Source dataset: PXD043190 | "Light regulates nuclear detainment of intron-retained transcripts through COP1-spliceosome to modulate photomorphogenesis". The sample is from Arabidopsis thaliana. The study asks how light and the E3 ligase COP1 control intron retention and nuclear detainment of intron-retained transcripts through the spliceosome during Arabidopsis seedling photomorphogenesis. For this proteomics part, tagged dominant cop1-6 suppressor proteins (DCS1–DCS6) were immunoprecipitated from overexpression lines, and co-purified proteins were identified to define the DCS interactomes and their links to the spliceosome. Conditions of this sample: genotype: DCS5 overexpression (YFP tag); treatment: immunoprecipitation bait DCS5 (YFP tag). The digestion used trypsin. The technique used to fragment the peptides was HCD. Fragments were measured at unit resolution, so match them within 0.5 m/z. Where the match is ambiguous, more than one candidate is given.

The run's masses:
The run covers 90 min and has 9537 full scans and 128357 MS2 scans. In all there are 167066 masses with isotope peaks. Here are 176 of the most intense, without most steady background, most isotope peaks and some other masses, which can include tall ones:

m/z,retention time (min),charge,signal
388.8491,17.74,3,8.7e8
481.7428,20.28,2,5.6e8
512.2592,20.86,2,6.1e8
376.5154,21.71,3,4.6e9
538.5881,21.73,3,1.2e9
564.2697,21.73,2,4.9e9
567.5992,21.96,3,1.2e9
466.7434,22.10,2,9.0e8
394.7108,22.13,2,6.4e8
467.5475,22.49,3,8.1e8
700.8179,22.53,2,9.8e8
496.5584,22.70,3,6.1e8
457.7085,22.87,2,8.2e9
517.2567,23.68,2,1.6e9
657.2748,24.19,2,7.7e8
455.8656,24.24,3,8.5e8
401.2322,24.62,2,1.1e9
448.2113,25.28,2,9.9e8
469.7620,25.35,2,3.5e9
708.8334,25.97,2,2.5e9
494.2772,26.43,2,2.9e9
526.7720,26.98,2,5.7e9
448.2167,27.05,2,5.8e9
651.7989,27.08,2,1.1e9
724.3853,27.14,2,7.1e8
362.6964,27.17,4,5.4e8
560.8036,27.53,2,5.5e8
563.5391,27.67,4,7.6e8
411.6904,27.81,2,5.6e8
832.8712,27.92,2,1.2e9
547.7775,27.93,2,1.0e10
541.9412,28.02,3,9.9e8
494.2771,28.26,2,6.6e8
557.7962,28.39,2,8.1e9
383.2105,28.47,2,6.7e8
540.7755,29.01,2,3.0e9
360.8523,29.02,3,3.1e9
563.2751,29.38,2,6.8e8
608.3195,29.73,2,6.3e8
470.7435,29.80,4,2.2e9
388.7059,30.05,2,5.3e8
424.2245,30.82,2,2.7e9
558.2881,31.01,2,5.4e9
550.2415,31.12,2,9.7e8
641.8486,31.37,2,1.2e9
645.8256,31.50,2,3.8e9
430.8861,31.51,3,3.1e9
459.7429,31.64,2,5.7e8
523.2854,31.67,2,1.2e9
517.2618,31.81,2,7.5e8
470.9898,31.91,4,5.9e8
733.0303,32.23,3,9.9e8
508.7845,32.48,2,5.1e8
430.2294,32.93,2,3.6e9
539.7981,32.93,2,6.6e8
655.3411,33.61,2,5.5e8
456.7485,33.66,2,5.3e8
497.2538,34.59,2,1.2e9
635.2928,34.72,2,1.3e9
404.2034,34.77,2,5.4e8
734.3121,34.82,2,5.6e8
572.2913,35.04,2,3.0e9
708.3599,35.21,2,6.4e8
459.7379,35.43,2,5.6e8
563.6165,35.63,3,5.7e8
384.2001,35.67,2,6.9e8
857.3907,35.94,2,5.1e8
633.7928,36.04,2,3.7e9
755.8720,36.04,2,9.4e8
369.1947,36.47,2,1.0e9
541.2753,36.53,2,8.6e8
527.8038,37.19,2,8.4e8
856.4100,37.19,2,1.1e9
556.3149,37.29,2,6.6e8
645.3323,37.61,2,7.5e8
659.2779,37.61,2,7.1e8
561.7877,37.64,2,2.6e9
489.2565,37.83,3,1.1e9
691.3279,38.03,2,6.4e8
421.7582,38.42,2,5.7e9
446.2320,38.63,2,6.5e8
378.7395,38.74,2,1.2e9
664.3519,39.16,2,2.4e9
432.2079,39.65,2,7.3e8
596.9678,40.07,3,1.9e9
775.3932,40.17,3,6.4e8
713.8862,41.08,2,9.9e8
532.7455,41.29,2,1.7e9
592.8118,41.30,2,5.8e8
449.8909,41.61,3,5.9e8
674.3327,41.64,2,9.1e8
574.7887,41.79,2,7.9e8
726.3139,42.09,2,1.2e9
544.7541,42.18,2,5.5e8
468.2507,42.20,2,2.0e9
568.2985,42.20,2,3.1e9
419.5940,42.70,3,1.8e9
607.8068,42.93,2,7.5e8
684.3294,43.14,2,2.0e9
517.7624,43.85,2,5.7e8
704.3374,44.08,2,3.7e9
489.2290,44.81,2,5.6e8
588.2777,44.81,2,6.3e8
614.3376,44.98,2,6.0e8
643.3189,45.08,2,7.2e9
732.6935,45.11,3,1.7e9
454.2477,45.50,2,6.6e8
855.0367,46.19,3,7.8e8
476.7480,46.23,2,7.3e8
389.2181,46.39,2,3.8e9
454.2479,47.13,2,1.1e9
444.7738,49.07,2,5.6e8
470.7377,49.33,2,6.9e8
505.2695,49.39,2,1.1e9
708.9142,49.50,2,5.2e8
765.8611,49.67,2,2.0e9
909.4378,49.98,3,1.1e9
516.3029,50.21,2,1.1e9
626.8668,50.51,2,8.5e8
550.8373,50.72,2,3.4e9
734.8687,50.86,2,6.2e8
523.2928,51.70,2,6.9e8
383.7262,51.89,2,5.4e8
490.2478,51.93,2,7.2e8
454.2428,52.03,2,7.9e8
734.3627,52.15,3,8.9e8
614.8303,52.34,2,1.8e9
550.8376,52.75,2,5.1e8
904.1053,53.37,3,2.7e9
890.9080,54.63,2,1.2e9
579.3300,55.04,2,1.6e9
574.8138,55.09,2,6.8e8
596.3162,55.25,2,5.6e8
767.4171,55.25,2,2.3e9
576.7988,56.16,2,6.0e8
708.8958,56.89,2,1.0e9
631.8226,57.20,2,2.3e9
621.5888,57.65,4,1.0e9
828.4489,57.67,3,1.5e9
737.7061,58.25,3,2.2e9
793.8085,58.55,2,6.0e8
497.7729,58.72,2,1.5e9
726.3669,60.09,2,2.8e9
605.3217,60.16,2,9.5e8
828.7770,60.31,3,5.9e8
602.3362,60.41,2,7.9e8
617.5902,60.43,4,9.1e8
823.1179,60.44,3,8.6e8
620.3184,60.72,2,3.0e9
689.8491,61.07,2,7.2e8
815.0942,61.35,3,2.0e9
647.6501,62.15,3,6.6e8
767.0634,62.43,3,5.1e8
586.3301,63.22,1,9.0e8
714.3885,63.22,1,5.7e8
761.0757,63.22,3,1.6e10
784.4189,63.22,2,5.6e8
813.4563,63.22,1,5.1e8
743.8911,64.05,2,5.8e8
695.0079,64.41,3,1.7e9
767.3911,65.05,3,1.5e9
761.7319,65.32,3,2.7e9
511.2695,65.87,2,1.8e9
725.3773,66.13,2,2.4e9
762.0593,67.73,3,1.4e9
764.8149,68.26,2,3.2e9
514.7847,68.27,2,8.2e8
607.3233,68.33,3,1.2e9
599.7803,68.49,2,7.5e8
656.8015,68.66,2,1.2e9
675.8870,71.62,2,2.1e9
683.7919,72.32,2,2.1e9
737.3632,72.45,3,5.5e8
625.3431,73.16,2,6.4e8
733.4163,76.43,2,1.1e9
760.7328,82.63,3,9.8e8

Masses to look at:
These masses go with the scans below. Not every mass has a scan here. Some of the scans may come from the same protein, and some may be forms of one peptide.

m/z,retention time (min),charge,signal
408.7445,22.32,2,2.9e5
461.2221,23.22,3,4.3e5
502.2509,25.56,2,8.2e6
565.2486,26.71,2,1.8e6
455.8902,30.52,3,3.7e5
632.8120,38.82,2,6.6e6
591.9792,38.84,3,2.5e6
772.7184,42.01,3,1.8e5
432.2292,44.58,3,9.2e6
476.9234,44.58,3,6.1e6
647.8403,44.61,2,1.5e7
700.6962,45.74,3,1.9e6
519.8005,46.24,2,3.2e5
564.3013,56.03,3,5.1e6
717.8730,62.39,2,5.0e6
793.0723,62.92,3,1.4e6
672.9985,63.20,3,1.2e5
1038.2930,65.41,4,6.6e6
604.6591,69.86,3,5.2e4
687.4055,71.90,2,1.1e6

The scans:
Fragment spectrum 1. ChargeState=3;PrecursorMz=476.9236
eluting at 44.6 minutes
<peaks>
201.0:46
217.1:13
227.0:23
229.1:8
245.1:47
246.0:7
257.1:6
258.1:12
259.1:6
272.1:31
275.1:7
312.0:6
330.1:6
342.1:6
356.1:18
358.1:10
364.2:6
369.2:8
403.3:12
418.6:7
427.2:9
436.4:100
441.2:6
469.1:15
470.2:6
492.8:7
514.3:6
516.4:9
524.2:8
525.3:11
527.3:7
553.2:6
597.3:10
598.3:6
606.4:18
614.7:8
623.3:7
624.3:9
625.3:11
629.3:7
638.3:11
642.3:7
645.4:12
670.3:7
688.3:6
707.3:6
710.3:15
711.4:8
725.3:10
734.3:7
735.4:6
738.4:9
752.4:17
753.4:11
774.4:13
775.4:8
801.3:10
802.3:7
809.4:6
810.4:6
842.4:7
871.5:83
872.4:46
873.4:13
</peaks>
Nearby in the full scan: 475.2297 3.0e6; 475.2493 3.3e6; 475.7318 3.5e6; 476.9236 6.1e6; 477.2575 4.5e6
Peaks accounted for:
275.1  y2 +QK
403.3  y3 +K
516.4  y4 +I
645.4  y5 +E
774.4  y6 +E
871.5  y7 +P
436.4  y7++
492.8  y8++ +I
201.0  b2 +SI
330.1  b3 +E
257.1  y2-H2O
258.1  y2-NH3
427.2  b4-H2O or y7-H2O++
775.4  y6 isotope
872.4  y7 isotope
Top hit: SIEDIPEEIKQK
ID confidence: firm, 99%
From: Polyprotein of EF-Ts, chloroplastic (PETs, Q9SZD6)

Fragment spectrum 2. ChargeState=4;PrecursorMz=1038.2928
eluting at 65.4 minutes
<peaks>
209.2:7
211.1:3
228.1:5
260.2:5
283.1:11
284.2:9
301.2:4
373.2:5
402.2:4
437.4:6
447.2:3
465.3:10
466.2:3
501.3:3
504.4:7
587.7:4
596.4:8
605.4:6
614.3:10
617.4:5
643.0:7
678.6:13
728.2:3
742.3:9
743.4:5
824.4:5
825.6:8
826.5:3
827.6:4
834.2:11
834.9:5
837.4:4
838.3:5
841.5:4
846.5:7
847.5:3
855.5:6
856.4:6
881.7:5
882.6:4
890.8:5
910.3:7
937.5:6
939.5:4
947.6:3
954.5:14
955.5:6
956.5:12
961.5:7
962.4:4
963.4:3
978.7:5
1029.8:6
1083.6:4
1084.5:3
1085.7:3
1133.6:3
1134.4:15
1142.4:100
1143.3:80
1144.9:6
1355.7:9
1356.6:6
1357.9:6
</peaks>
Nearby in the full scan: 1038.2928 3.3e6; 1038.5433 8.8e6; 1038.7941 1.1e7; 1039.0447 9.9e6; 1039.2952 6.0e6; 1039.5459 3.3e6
Peaks accounted for:
437.4  y8++
1029.8  y10 +VG
1083.6  y20++
301.2  y3-H2O
855.5  y8-H2O
1134.4  b12-H2O
954.5  a10
Top hit: NGIRQGIVSGIGFGFSFFVLFSSYAASFYVGARLVDDGK via the M+1 peak
ID confidence: tentative, 55%
Lower-ranked matches: something else (tentative, 45%)
From: ABC transporter B family member 4 (ABCB4, O80725), if the peptide is right

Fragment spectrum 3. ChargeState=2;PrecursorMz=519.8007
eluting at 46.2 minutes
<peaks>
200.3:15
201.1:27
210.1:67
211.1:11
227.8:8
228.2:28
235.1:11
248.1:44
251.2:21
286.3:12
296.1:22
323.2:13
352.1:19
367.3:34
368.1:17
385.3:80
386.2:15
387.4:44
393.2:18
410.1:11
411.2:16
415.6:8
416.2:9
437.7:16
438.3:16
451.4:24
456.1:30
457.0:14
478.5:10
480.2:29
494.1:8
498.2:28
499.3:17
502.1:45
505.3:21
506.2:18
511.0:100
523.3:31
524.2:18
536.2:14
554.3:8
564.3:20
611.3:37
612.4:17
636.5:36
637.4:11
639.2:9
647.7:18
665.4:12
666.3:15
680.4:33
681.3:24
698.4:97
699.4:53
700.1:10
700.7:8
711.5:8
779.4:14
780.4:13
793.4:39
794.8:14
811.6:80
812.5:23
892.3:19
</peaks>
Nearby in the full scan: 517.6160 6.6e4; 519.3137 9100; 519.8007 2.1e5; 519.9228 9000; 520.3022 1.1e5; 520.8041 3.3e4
Peaks accounted for:
248.1  y2 +TQ
385.3  y3 +H
498.2  y4 +I
611.3  y5 +I
698.4  y6 +S
811.6  y7 +I
456.1  y8++ +V
228.2  b2 +QV
210.1  b2-H2O
323.2  b3-H2O
411.2  b4-NH3
511.0  prec-H2O++
386.2  y3 isotope
612.4  y5 isotope
699.4  y6 isotope
812.5  y7 isotope
Top hit: QVISIIHTQ
ID confidence: firm, 99%
From: Vacuolar protein sorting-associated protein 54, chloroplastic (VPS54, F4JT76)

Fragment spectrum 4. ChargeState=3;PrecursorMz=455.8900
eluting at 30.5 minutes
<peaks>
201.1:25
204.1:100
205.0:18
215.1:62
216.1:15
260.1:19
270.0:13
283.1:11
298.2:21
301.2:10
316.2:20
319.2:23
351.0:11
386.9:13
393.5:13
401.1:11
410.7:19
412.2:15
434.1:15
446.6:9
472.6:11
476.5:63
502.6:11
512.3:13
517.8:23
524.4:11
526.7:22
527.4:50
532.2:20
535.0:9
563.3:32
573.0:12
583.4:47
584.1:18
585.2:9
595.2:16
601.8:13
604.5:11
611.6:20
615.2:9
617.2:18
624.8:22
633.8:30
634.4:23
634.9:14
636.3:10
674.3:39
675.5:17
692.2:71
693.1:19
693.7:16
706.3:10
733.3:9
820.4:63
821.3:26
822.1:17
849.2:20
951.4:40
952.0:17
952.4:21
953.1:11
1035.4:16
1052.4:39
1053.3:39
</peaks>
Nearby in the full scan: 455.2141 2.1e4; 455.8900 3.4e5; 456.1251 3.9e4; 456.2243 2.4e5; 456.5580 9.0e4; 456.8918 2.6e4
Peaks accounted for:
204.1  y2 +GK
319.2  y3 +D
434.1  y4 +D
563.3  y5 +E
692.2  y6 +E
820.4  y7 +K
410.7  y7++
951.4  y8 +M
476.5  y8++
1052.4  y9 +T
526.7  y9++
583.4  y10++ +L
633.8  y11++ +T
201.1  b2 +VT
524.4  b9++
1035.4  y9-NH3
693.1  y6 isotope
821.3  y7 isotope
Top hit: VTLTMKEEDDGK
ID confidence: firm, 99%
From: Polyprotein of EF-Ts, chloroplastic (PETs, Q9SZD6)

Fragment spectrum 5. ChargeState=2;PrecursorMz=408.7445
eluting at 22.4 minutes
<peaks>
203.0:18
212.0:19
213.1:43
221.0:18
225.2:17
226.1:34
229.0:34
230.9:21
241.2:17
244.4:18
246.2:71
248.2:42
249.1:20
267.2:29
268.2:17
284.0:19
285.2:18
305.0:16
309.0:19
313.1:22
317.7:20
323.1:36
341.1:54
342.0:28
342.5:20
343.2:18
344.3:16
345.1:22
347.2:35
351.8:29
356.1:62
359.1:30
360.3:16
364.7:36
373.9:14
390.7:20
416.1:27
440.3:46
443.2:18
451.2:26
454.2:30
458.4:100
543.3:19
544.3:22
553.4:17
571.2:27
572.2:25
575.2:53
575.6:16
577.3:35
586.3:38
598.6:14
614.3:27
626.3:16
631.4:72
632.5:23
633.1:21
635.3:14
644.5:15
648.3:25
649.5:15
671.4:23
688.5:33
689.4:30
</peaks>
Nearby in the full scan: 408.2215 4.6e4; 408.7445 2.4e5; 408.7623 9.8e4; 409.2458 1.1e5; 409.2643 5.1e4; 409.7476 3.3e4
Peaks accounted for:
246.2  y2 +VK
458.4  y4 +VI
586.3  y5 +K
230.9  b2 +DD
571.2  b5 +KVI
213.1  b2-H2O
203.0  a2
341.1  b3-H2O or y3-H2O
359.1  b3 or y3
Top hit: DDKVIVK
ID confidence: fair, 65%
Lower-ranked matches: something else (speculative, 35%)
From: Polyprotein of EF-Ts, chloroplastic (PETs, Q9SZD6) (or a close relative), if the peptide is right

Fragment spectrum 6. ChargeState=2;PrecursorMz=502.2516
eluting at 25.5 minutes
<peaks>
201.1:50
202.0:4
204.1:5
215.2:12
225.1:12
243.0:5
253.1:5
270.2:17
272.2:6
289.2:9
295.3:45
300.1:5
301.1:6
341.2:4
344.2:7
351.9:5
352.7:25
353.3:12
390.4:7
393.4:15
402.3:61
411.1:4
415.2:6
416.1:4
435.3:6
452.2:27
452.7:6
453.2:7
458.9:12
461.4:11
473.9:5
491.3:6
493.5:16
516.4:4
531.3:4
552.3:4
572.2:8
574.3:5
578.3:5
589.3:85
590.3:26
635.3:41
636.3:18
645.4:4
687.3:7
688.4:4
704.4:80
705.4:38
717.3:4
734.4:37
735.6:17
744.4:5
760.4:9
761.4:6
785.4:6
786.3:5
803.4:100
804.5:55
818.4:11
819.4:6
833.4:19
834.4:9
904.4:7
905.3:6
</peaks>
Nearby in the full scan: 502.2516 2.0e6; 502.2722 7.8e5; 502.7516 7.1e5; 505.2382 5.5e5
Peaks accounted for:
289.2  y2 +NR
452.2  y3 +Y
589.3  y4 +H
295.3  y4++
704.4  y5 +D
352.7  y5++
803.4  y6 +V
402.3  y6++
458.9  y7++ +I
201.1  b2 +SI
300.1  b3 +V
415.2  b4 +D
552.3  b5 +H
435.3  y3-NH3
572.2  y4-NH3
785.4  y6-H2O
393.4  y6-H2O++
493.5  prec-H2O++
590.3  y4 isotope
705.4  y5 isotope
804.5  y6 isotope
Top hit: SIVDHYNR
ID confidence: firm, 99%
From: 26S proteasome non-ATPase regulatory subunit 7 homolog A (RPN8A, O24412) (or a close relative)

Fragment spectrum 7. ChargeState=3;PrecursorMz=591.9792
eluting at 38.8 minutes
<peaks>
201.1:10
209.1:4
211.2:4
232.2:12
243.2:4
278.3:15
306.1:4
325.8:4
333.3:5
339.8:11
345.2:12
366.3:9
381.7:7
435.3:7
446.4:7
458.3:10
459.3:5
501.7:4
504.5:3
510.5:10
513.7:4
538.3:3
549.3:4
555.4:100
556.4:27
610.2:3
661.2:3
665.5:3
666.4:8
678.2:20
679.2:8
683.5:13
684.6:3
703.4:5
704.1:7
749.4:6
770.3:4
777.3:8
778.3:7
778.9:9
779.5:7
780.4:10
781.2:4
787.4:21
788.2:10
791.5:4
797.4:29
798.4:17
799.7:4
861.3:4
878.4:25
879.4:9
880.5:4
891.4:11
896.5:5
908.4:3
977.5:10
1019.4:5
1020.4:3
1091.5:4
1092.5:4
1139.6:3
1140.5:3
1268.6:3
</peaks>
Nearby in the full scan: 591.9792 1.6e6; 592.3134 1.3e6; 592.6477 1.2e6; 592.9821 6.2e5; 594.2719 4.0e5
Peaks accounted for:
232.2  y2 +GR
345.2  y3 +I
458.3  y4 +I
555.4  y5 +P
278.3  y5++
683.5  y6 +Q
797.4  y7 +N
896.5  y8 +V
1139.6  y10 +NE
1268.6  y11 +E
703.4  y12++ +H
787.4  y14++ +PA
201.1  b2 +SL
749.4  b7
878.4  b8 +E
977.5  b9 +V
1091.5  b10 +N
610.2  b11++ +Q
665.5  y6-H2O
666.4  y6-NH3
791.5  b15-H2O++
556.4  y5 isotope
684.6  y6 isotope
798.4  y7 isotope
879.4  b8 isotope
1140.5  y10 isotope
Top hit: SLPAHENEVNQPIIGR
ID confidence: firm, 99%
From: Uncharacterized protein (At5g64250, A0A654GDX4)

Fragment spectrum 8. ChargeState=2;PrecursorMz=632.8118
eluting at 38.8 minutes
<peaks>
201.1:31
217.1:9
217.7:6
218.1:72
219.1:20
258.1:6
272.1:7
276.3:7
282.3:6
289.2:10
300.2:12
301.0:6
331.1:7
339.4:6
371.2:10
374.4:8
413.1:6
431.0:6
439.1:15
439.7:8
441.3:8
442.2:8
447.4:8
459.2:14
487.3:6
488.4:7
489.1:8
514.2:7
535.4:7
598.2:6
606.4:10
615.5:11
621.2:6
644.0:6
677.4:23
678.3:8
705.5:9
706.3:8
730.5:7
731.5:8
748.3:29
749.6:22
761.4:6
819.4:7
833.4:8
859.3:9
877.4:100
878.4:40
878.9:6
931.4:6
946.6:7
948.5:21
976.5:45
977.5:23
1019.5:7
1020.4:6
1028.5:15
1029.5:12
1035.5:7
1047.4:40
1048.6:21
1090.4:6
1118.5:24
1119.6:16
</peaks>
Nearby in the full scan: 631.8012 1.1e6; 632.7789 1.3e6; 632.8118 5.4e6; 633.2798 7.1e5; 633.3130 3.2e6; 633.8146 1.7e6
Peaks accounted for:
218.1  y2 +AQ
289.2  y3 +A
459.2  b4
606.4  b5 +F
677.4  b6 +A
748.3  b7 +A
877.4  b8 +E
976.5  b9 +V
1047.4  b10 +A
1118.5  b11 +A
201.1  y2-NH3
272.1  y3-NH3
371.2  y4-NH3
441.3  b4-H2O
442.2  b4-NH3
730.5  b7-H2O
731.5  b7-NH3
859.3  b8-H2O
948.5  a9
1019.5  a10
678.3  b6 isotope
878.4  b8 isotope
977.5  b9 isotope
1048.6  b10 isotope
1119.6  b11 isotope
Top hit: KSQDFAAEVAAQ
ID confidence: firm, 99%
From: Polyprotein of EF-Ts, chloroplastic (PETs, Q9SZD6)

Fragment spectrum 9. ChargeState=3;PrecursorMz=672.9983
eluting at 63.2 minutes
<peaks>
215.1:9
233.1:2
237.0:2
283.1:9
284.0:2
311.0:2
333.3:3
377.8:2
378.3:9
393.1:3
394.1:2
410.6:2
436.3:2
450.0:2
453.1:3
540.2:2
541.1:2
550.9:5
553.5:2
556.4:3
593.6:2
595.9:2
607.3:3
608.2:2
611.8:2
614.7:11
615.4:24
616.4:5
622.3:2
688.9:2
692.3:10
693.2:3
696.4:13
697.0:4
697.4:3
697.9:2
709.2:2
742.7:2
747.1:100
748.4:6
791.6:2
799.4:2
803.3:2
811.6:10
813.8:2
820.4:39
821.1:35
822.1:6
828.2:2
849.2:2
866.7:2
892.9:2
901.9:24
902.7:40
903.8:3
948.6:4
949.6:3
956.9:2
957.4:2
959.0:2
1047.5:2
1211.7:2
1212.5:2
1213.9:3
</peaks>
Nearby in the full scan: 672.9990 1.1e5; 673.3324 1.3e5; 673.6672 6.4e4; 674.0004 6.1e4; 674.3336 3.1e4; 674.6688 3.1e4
Peaks accounted for:
692.3  y5
614.7  y10++
696.4  y11++ +Y
747.1  y12++ +T
820.4  y13++ +F
901.9  y14++ +Y
215.1  b2 +DV
378.3  b3 +Y
957.4  b8
811.6  y13-H2O++
892.9  y14-H2O++
693.2  y5 isotope
Top hit: DVYFTYPARPDEQIFR
ID confidence: firm, 99%
From: ABC transporter B family member 4 (ABCB4, O80725)

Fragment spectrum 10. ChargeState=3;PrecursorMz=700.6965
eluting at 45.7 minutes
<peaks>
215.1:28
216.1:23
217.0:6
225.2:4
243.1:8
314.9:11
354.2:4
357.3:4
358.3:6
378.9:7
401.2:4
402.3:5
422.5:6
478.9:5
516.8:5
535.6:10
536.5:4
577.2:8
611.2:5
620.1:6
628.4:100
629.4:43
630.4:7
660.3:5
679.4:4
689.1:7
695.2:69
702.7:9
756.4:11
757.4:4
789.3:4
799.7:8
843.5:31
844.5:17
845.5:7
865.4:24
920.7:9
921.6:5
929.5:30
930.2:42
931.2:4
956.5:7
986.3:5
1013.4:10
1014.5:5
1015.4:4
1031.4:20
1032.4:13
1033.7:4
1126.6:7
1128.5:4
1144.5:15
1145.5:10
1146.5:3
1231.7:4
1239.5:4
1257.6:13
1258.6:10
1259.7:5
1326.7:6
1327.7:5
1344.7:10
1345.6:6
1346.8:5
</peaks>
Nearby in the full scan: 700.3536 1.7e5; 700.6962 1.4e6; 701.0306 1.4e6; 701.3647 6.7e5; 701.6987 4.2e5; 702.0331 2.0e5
Peaks accounted for:
402.3  y3 +NIR
628.4  y5 +PE
314.9  y5++
756.4  y6 +K
378.9  y6++
843.5  y7 +S
956.5  y8 +L
478.9  y8++
535.6  y9++ +L
799.7  y13++
865.4  y14++ +M
929.5  y15++ +E
243.1  b2 +EI
1031.4  b8
1144.5  b9 +L
1257.6  b10 +L
1344.7  b11 +S
225.2  b2-H2O
354.2  b3-H2O
1013.4  b8-H2O
1126.6  b9-H2O
1326.7  b11-H2O
215.1  a2
757.4  y6 isotope
844.5  y7 isotope
1014.5  b8-H2O isotope
1032.4  b8 isotope
1145.5  b9 isotope
1258.6  b10 isotope
1345.6  b11 isotope
Top hit: EIEMQREDLLSKPENIR
ID confidence: firm, 99%
From: Polyprotein of EF-Ts, chloroplastic (PETs, Q9SZD6)

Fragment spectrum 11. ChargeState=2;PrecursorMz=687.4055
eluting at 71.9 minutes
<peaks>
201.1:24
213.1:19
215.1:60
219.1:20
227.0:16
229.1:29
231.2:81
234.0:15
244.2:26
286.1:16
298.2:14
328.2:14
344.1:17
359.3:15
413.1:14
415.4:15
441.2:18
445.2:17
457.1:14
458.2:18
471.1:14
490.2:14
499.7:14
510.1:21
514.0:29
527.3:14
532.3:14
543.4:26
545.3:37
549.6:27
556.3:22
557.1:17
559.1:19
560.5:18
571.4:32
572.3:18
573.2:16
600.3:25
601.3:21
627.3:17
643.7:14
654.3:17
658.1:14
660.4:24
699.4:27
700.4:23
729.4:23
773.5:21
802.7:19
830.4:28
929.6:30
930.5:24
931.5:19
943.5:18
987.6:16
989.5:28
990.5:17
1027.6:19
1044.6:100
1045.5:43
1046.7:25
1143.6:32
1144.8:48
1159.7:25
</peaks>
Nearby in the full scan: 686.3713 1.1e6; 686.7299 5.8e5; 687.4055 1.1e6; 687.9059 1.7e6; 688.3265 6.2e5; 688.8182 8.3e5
Peaks accounted for:
231.2  y2 +VL
929.6  y9
1159.7  y11 +TE
215.1  b2 +TL
445.2  b4 +TE
987.6  b9
1044.6  b10 +G
1143.6  b11 +V
213.1  y2-H2O
571.4  y11-H2O++
298.2  b3-H2O
556.3  b5-NH3
1027.6  b10-NH3
545.3  a5
1045.5  b10 isotope
Top hit: TLTEKPFGIGVVL
ID confidence: firm, 99%
From: Uncharacterized protein (At5g64250, A0A654GDX4)

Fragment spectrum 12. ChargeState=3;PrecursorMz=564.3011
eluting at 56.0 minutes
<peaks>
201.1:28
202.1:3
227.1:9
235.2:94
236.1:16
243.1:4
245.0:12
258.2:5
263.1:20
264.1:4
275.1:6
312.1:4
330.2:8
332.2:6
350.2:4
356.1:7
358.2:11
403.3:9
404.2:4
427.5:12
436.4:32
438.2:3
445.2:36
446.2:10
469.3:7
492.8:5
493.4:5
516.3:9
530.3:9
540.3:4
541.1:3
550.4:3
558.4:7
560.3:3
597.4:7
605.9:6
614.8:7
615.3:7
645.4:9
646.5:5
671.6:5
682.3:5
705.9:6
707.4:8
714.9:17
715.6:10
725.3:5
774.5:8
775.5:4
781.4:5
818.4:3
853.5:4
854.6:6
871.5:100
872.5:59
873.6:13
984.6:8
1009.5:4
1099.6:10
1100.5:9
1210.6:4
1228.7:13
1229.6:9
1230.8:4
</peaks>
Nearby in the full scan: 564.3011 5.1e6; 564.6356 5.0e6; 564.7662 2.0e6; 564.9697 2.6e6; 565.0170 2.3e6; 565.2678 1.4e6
Relative to scan 1, this peptide measures about 262.13 Da heavier. Shared peaks include that scan's y2, y3, y4, y5, y6, y7, y7++ and y8++.
Peaks accounted for:
275.1  y2 +QK
403.3  y3 +K
516.3  y4 +I
645.4  y5 +E
774.5  y6 +E
871.5  y7 +P
436.4  y7++
984.6  y8 +I
492.8  y8++
1099.6  y9 +D
550.4  y9++
1228.7  y10 +E
614.8  y10++
714.9  y12++ +SI
263.1  b2 +YV
350.2  b3 +S
707.4  b6 +IED
258.2  y2-NH3
1210.6  y10-H2O
605.9  y10-H2O++
332.2  b3-H2O
445.2  b4-H2O
235.2  a2
446.2  b4-H2O isotope
775.5  y6 isotope
872.5  y7 isotope
1229.6  y10 isotope
Top hit: YVSIEDIPEEIKQK
ID confidence: firm, 99%
From: Polyprotein of EF-Ts, chloroplastic (PETs, Q9SZD6)

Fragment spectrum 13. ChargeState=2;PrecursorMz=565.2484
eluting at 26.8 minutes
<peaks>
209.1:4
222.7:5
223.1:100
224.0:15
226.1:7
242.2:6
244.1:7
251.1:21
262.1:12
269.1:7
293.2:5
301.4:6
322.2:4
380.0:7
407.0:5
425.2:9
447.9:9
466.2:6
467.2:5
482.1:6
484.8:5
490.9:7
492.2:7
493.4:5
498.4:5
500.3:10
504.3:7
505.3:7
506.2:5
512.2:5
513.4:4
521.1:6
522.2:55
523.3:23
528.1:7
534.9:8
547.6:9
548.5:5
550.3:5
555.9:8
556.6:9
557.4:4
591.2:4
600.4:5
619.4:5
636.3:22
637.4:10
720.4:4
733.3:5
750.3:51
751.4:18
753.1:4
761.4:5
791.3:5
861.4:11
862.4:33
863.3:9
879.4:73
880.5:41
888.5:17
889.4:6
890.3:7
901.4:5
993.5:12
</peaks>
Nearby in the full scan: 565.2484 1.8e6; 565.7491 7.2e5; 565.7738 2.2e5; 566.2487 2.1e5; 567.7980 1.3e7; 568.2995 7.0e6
Peaks accounted for:
262.1  y2 +SR
425.2  y3 +Y
522.2  y4 +P
636.3  y5 +N
750.3  y6 +N
879.4  y7 +E
251.1  b2 +SY
244.1  y2-H2O
504.3  y4-H2O
733.3  y6-NH3
861.4  y7-H2O
591.2  b5-NH3
223.1  a2
466.2  a4
523.3  y4 isotope
637.4  y5 isotope
751.4  y6 isotope
880.5  y7 isotope
Top hit: SYENNPYSR
ID confidence: firm, 99%
From: hypothetical protein (AT9943_LOCUS15162, A0A7G2EYL9)

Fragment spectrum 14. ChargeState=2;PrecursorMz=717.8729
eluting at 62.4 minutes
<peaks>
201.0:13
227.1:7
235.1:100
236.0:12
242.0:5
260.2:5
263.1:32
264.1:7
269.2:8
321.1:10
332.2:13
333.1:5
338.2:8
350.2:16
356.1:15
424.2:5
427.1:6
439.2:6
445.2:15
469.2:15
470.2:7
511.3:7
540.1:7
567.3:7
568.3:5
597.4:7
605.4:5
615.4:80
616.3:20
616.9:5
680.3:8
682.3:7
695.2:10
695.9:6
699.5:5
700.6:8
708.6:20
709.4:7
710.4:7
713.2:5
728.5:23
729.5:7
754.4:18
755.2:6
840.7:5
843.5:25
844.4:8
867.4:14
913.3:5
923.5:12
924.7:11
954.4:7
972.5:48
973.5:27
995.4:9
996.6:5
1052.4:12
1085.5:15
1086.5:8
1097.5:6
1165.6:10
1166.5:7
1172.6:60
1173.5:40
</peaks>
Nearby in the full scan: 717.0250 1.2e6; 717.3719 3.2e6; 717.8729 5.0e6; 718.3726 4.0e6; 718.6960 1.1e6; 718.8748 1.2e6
Compared with scan 12, the neutral mass is about 256.15 Da lighter. Shared peaks include scan 12's b2 and b3. Shifted by that mass: scan 12's y4 to 260.2 (y2 here), y7 to 615.4 (y5 here), y8 to 728.5 (y6 here), y9 to 843.5 (y7 here), y10 to 972.5 (y8 here).
Peaks accounted for:
260.2  y2 +IK
615.4  y5 +PEE
728.5  y6 +I
843.5  y7 +D
972.5  y8 +E
1085.5  y9 +I
1172.6  y10 +S
263.1  b2 +YV
350.2  b3 +S
597.4  y5-H2O
710.4  y6-H2O
954.4  y8-H2O
332.2  b3-H2O
445.2  b4-H2O
235.1  a2
616.3  y5 isotope
729.5  y6 isotope
844.4  y7 isotope
973.5  y8 isotope
1086.5  y9 isotope
1173.5  y10 isotope
Top hit: YVSIEDIPEEIK
ID confidence: firm, 99%
From: Polyprotein of EF-Ts, chloroplastic (PETs, Q9SZD6)

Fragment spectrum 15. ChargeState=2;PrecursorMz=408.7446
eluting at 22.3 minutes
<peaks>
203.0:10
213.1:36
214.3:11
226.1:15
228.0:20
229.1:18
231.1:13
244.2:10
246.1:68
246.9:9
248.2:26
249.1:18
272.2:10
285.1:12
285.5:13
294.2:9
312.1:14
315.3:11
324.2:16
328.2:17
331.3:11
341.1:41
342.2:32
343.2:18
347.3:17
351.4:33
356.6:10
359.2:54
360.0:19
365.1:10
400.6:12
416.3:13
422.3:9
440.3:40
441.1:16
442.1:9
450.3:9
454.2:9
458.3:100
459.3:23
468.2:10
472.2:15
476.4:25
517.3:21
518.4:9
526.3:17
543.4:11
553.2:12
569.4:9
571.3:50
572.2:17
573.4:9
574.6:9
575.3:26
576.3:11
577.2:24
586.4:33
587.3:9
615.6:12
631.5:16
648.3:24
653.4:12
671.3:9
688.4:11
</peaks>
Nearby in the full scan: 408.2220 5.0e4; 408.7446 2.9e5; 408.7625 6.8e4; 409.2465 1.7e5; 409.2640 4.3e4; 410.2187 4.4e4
Peaks accounted for:
246.1  y2 +VK
359.2  y3 +I
458.3  y4 +V
586.4  y5 +K
351.4  y6++ +D
231.1  b2 +DD
571.3  b5 +KVI
569.4  y5-NH3
213.1  b2-H2O
341.1  b3-H2O
203.0  a2
360.0  y3 isotope
459.3  y4 isotope
572.2  b5 isotope
587.3  y5 isotope
Top hit: DDKVIVK
ID confidence: good, 95%
From: Polyprotein of EF-Ts, chloroplastic (PETs, Q9SZD6) (or a close relative)

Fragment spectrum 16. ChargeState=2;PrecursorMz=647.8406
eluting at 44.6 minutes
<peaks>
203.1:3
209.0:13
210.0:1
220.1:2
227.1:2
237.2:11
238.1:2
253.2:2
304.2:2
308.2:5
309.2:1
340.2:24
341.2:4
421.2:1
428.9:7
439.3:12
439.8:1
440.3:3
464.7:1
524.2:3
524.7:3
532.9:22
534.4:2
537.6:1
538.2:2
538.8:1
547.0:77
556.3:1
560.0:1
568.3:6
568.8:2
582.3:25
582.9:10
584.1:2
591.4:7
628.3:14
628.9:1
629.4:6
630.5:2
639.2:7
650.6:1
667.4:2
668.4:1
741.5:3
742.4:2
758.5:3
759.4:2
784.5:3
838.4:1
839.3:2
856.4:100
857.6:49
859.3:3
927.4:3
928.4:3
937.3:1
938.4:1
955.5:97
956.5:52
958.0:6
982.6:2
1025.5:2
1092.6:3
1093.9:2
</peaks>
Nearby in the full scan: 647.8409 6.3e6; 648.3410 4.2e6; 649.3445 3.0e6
Peaks accounted for:
203.1  y2 +AL
340.2  y3 +H
439.3  y4 +V
591.4  y10++
628.3  b5
741.5  b6 +L
856.4  b7 +D
955.5  b8 +V
1092.6  b9 +H
547.0  b9++
253.2  b2-NH3
839.3  b7-NH3
927.4  a8
582.3  b10++ or y10-H2O++
742.4  b6 isotope
857.6  b7 isotope
956.5  b8 isotope
Top hit: LRENDLDVHAL
ID confidence: firm, 99%
From: 26S proteasome non-ATPase regulatory subunit 7 homolog A (RPN8A, O24412) (or a close relative)

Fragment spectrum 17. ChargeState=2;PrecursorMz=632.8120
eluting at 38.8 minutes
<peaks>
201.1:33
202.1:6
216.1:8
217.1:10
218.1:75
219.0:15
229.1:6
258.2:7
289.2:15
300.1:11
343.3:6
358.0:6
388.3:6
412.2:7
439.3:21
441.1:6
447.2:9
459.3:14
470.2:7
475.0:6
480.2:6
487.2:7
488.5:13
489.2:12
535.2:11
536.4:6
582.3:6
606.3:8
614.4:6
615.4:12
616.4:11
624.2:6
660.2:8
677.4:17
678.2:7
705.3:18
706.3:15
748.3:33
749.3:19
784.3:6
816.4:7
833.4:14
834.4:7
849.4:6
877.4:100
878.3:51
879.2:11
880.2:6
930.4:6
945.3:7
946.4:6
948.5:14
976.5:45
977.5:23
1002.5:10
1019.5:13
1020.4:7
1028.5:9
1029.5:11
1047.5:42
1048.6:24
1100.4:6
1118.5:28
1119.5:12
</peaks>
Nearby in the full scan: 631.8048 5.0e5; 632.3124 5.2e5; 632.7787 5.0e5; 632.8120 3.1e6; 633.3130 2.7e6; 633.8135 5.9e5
Same precursor as scan 8 and at about the same time. Shared peaks include scan 8's b6, b7, b8, b9, b10, b11, y2 and y3.
Peaks accounted for:
218.1  y2 +AQ
289.2  y3 +A
388.3  y4 +V
216.1  b2 +KS
459.3  b4 +QD
606.3  b5 +F
677.4  b6 +A
748.3  b7 +A
877.4  b8 +E
439.3  b8++
976.5  b9 +V
1047.5  b10 +A
1118.5  b11 +A
201.1  y2-NH3
441.1  b4-H2O
660.2  b6-NH3
1029.5  b10-H2O
1100.4  b11-H2O
849.4  a8
948.5  a9
1019.5  a10
678.2  b6 isotope
749.3  b7 isotope
878.3  b8 isotope
977.5  b9 isotope
1048.6  b10 isotope
Top hit: KSQDFAAEVAAQ
ID confidence: firm, 99%
From: Polyprotein of EF-Ts, chloroplastic (PETs, Q9SZD6)

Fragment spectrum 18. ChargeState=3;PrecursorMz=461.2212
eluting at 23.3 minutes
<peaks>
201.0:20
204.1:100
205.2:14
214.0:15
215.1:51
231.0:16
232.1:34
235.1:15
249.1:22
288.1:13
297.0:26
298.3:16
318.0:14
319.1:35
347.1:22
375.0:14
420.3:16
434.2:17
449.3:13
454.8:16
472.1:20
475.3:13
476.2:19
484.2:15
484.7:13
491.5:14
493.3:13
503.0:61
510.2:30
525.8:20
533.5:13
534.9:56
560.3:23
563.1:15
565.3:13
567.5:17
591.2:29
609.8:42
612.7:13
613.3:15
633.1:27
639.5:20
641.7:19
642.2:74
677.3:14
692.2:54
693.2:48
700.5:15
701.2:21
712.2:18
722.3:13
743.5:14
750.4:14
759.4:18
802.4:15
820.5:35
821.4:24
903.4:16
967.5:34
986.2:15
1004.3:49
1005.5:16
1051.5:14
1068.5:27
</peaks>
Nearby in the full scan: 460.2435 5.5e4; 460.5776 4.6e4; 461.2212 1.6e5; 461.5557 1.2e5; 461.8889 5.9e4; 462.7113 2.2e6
Compared with scan 4, this peptide measures about 15.99 Da heavier. The peaks in common include scan 4's b2, y2, y3, y4, y5, y6 and y7. Moved by the same mass, divided by the ion's charge: scan 4's y8 to 967.5, y8++ to 484.2, y9 to 1068.5, y9++ to 534.9, y10++ to 591.2.
Peaks accounted for:
204.1  y2 +GK
319.1  y3 +D
434.2  y4 +D
563.1  y5 +E
692.2  y6 +E
347.1  y6++
820.5  y7 +K
967.5  y8 +M(+15.99)
484.2  y8++
1068.5  y9 +T
534.9  y9++
591.2  y10++ +L
642.2  y11++ +T
201.0  b2 +VT
821.4  y7 isotope
Top hit: VTLTM(+15.99)KEEDDGK
ID confidence: firm, 99%
From: Polyprotein of EF-Ts, chloroplastic (PETs, Q9SZD6)

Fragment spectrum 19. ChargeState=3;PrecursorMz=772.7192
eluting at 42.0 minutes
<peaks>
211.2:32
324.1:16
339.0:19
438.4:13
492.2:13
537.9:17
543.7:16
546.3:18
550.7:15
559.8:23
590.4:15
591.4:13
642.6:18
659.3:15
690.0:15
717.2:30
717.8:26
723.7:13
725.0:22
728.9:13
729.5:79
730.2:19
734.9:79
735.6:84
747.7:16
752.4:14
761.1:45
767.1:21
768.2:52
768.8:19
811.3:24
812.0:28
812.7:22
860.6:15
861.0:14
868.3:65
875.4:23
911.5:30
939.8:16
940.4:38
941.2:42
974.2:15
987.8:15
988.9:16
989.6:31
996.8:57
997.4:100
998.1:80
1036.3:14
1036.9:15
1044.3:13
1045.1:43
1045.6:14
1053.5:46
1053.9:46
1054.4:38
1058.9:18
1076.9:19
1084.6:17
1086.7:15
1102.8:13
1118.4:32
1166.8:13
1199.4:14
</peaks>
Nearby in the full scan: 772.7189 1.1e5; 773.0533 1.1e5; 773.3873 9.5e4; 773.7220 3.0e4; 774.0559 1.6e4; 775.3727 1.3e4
Peaks accounted for:
546.3  y4
659.3  y5 +L
875.4  y7 +SE
989.6  y8 +N
717.2  y13++
761.1  y14++ +S
811.3  y15++ +T
868.3  y16++ +L
911.5  y17++ +S
939.8  y18++ +G
997.4  y19++ +N
1053.5  y20++ +L
211.2  b2 +LP
324.1  b3 +L
1084.6  b12
1199.4  b13 +D
438.4  y7++ or b4
Top hit: LPLNGSLTSGSGDQNSELRNEK
ID confidence: firm, 99%
From: Vacuolar protein sorting-associated protein 54, chloroplastic (VPS54, F4JT76)

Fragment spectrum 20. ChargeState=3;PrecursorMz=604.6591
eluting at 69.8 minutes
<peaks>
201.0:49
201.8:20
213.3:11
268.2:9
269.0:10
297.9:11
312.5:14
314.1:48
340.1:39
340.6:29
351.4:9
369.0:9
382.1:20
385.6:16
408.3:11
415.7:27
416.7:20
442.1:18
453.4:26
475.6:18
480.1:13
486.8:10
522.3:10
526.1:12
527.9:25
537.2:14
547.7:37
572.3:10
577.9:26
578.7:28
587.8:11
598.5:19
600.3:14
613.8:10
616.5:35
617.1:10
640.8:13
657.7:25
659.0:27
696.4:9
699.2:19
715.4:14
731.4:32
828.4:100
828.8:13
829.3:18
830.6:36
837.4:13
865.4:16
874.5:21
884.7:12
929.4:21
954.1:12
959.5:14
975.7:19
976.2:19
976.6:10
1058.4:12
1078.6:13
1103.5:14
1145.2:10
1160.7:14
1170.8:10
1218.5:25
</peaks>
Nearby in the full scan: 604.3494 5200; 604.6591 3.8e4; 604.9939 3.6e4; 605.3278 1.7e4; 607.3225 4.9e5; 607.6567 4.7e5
Peaks accounted for:
616.5  y5
731.4  y6 +D
828.4  y7 +P
1103.5  y9 +QF
1160.7  y10 +G
657.7  y12++ +PG
201.0  b2 +SL
314.1  b3 +L
837.4  b9
699.2  b14++
Top hit: SLLALPGGQFPDEALQR
ID confidence: firm, 99%
From: Importin beta-like SAD2 (SAD2, F4IRR2)

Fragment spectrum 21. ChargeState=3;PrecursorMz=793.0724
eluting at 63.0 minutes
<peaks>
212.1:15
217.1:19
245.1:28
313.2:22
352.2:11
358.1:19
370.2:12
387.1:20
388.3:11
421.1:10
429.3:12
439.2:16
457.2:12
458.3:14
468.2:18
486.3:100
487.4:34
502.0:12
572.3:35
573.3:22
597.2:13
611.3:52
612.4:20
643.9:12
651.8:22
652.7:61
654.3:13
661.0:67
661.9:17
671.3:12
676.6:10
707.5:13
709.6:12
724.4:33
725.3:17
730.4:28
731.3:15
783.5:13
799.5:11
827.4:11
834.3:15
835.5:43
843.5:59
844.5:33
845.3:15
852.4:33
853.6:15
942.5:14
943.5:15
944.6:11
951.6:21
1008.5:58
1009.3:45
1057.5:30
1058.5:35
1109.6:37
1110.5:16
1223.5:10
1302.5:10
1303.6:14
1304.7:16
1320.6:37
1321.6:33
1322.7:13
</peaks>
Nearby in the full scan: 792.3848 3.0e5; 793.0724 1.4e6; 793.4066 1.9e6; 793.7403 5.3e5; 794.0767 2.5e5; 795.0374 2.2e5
Peaks accounted for:
439.2  y3 +YEK
611.3  y5 +GD
724.4  y6 +L
852.4  y7 +Q
951.6  y8 +V
1008.5  y9 +G
1109.6  y10 +T
1223.5  y11 +N
1320.6  y12 +P
661.0  y12++
387.1  b4
486.3  b5 +V
730.4  b7 +PF
843.5  b8 +L
942.5  b9 +V
1057.5  b10 +D
827.4  b16++
1303.6  y12-NH3
651.8  y12-H2O++
370.2  b4-NH3
468.2  b5-H2O
458.3  a5
487.4  b5 isotope
725.3  y6 isotope
731.3  b7 isotope
844.5  b8 isotope
853.6  y7 isotope
1009.3  y9 isotope
1110.5  y10 isotope
1321.6  y12 isotope
Top hit: GSNKVPFLVDPNTGVQLGDYEK
ID confidence: firm, 99%
From: hypothetical protein (AT9943_LOCUS15162, A0A7G2EYL9)

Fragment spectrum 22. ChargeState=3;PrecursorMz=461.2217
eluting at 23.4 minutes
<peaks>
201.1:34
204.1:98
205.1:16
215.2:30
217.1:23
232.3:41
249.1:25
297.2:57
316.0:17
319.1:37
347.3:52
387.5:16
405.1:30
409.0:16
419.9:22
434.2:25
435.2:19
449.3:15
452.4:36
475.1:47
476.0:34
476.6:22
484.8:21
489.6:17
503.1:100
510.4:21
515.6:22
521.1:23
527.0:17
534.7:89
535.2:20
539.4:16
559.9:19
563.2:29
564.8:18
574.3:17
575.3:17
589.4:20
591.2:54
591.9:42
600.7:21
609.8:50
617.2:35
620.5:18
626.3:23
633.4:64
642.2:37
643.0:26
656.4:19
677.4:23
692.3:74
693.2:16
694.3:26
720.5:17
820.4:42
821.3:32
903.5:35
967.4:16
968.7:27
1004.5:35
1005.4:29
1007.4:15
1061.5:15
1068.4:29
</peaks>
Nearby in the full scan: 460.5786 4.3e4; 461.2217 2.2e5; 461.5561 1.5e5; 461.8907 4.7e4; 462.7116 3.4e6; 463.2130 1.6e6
The same precursor as scan 18 and at about the same time. Recurring here: that scan's y5, y6, y7, y8, y9, y9++, y10++ and y11++.
Peaks accounted for:
204.1  y2 +GK
319.1  y3 +D
434.2  y4 +D
563.2  y5 +E
692.3  y6 +E
820.4  y7 +K
967.4  y8 +M(+15.99)
1068.4  y9 +T
534.7  y9++
591.2  y10++ +L
642.2  y11++ +T
201.1  b2 +VT
475.1  b8++ or y8-H2O++
693.2  y6 isotope
Top hit: VTLTM(+15.99)KEEDDGK
ID confidence: firm, 99%
From: Polyprotein of EF-Ts, chloroplastic (PETs, Q9SZD6)

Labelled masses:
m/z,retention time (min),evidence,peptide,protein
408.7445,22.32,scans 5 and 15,DDKVIVK,PETs (or a close relative)
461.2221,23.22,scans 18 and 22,VTLTM(+15.99)KEEDDGK,PETs
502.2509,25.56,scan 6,SIVDHYNR,RPN8A (or a close relative)
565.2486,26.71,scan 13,SYENNPYSR,hypothetical protein (A0A7G2EYL9)
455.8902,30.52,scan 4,VTLTMKEEDDGK,PETs
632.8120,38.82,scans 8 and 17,KSQDFAAEVAAQ,PETs
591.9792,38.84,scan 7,SLPAHENEVNQPIIGR,Uncharacterized protein (A0A654GDX4)
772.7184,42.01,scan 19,LPLNGSLTSGSGDQNSELRNEK,VPS54
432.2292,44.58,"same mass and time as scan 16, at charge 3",LRENDLDVHAL,RPN8A (or a close relative)
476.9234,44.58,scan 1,SIEDIPEEIKQK,PETs
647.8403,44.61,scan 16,LRENDLDVHAL,RPN8A (or a close relative)
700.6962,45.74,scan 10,EIEMQREDLLSKPENIR,PETs
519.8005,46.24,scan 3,QVISIIHTQ,VPS54
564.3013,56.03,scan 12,YVSIEDIPEEIKQK,PETs
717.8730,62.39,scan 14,YVSIEDIPEEIK,PETs
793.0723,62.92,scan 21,GSNKVPFLVDPNTGVQLGDYEK,hypothetical protein (A0A7G2EYL9)
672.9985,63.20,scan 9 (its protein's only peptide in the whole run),DVYFTYPARPDEQIFR,ABCB4 (rests on one peptide)
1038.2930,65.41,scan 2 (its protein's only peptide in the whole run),NGIRQGIVSGIGFGFSFFVLFSSYAASFYVGARLVDDGK via the M+1 peak (uncertain),"ABCB4, if the peptide is right (rests on one peptide)"
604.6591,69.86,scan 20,SLLALPGGQFPDEALQR,SAD2
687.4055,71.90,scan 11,TLTEKPFGIGVVL,Uncharacterized protein (A0A654GDX4)

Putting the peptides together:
- Scans 1, 4, 8, 10, 12, 14, 15, 17, 18 and 22: 7 peptides of Polyprotein of EF-Ts, chloroplastic (PETs, Q9SZD6). These scans cover residues 313-324, 681-687, 718-729, 862-875 and 878-894 of its 953 residues. 1 of the peptides could also come from a close relative. Scan 5 may belong here too.
- Scans 3 and 19: 2 peptides of Vacuolar protein sorting-associated protein 54, chloroplastic (VPS54, F4JT76). These scans cover residues 696-717 and 960-968 of its 1034 residues.
- Scans 6 and 16: 2 peptides of 26S proteasome non-ATPase regulatory subunit 7 homolog A (RPN8A, O24412). These scans cover residues 26-33 and 108-118 of its 308 residues. Each could also come from a close relative.
- Scans 7 and 11: 2 peptides of Uncharacterized protein (At5g64250, A0A654GDX4). These scans cover residues 58-70 and 247-262 of its 333 residues.
- Scans 13 and 21: 2 peptides of hypothetical protein (AT9943_LOCUS15162, A0A7G2EYL9). These scans cover residues 897-905 and 938-959 of its 974 residues.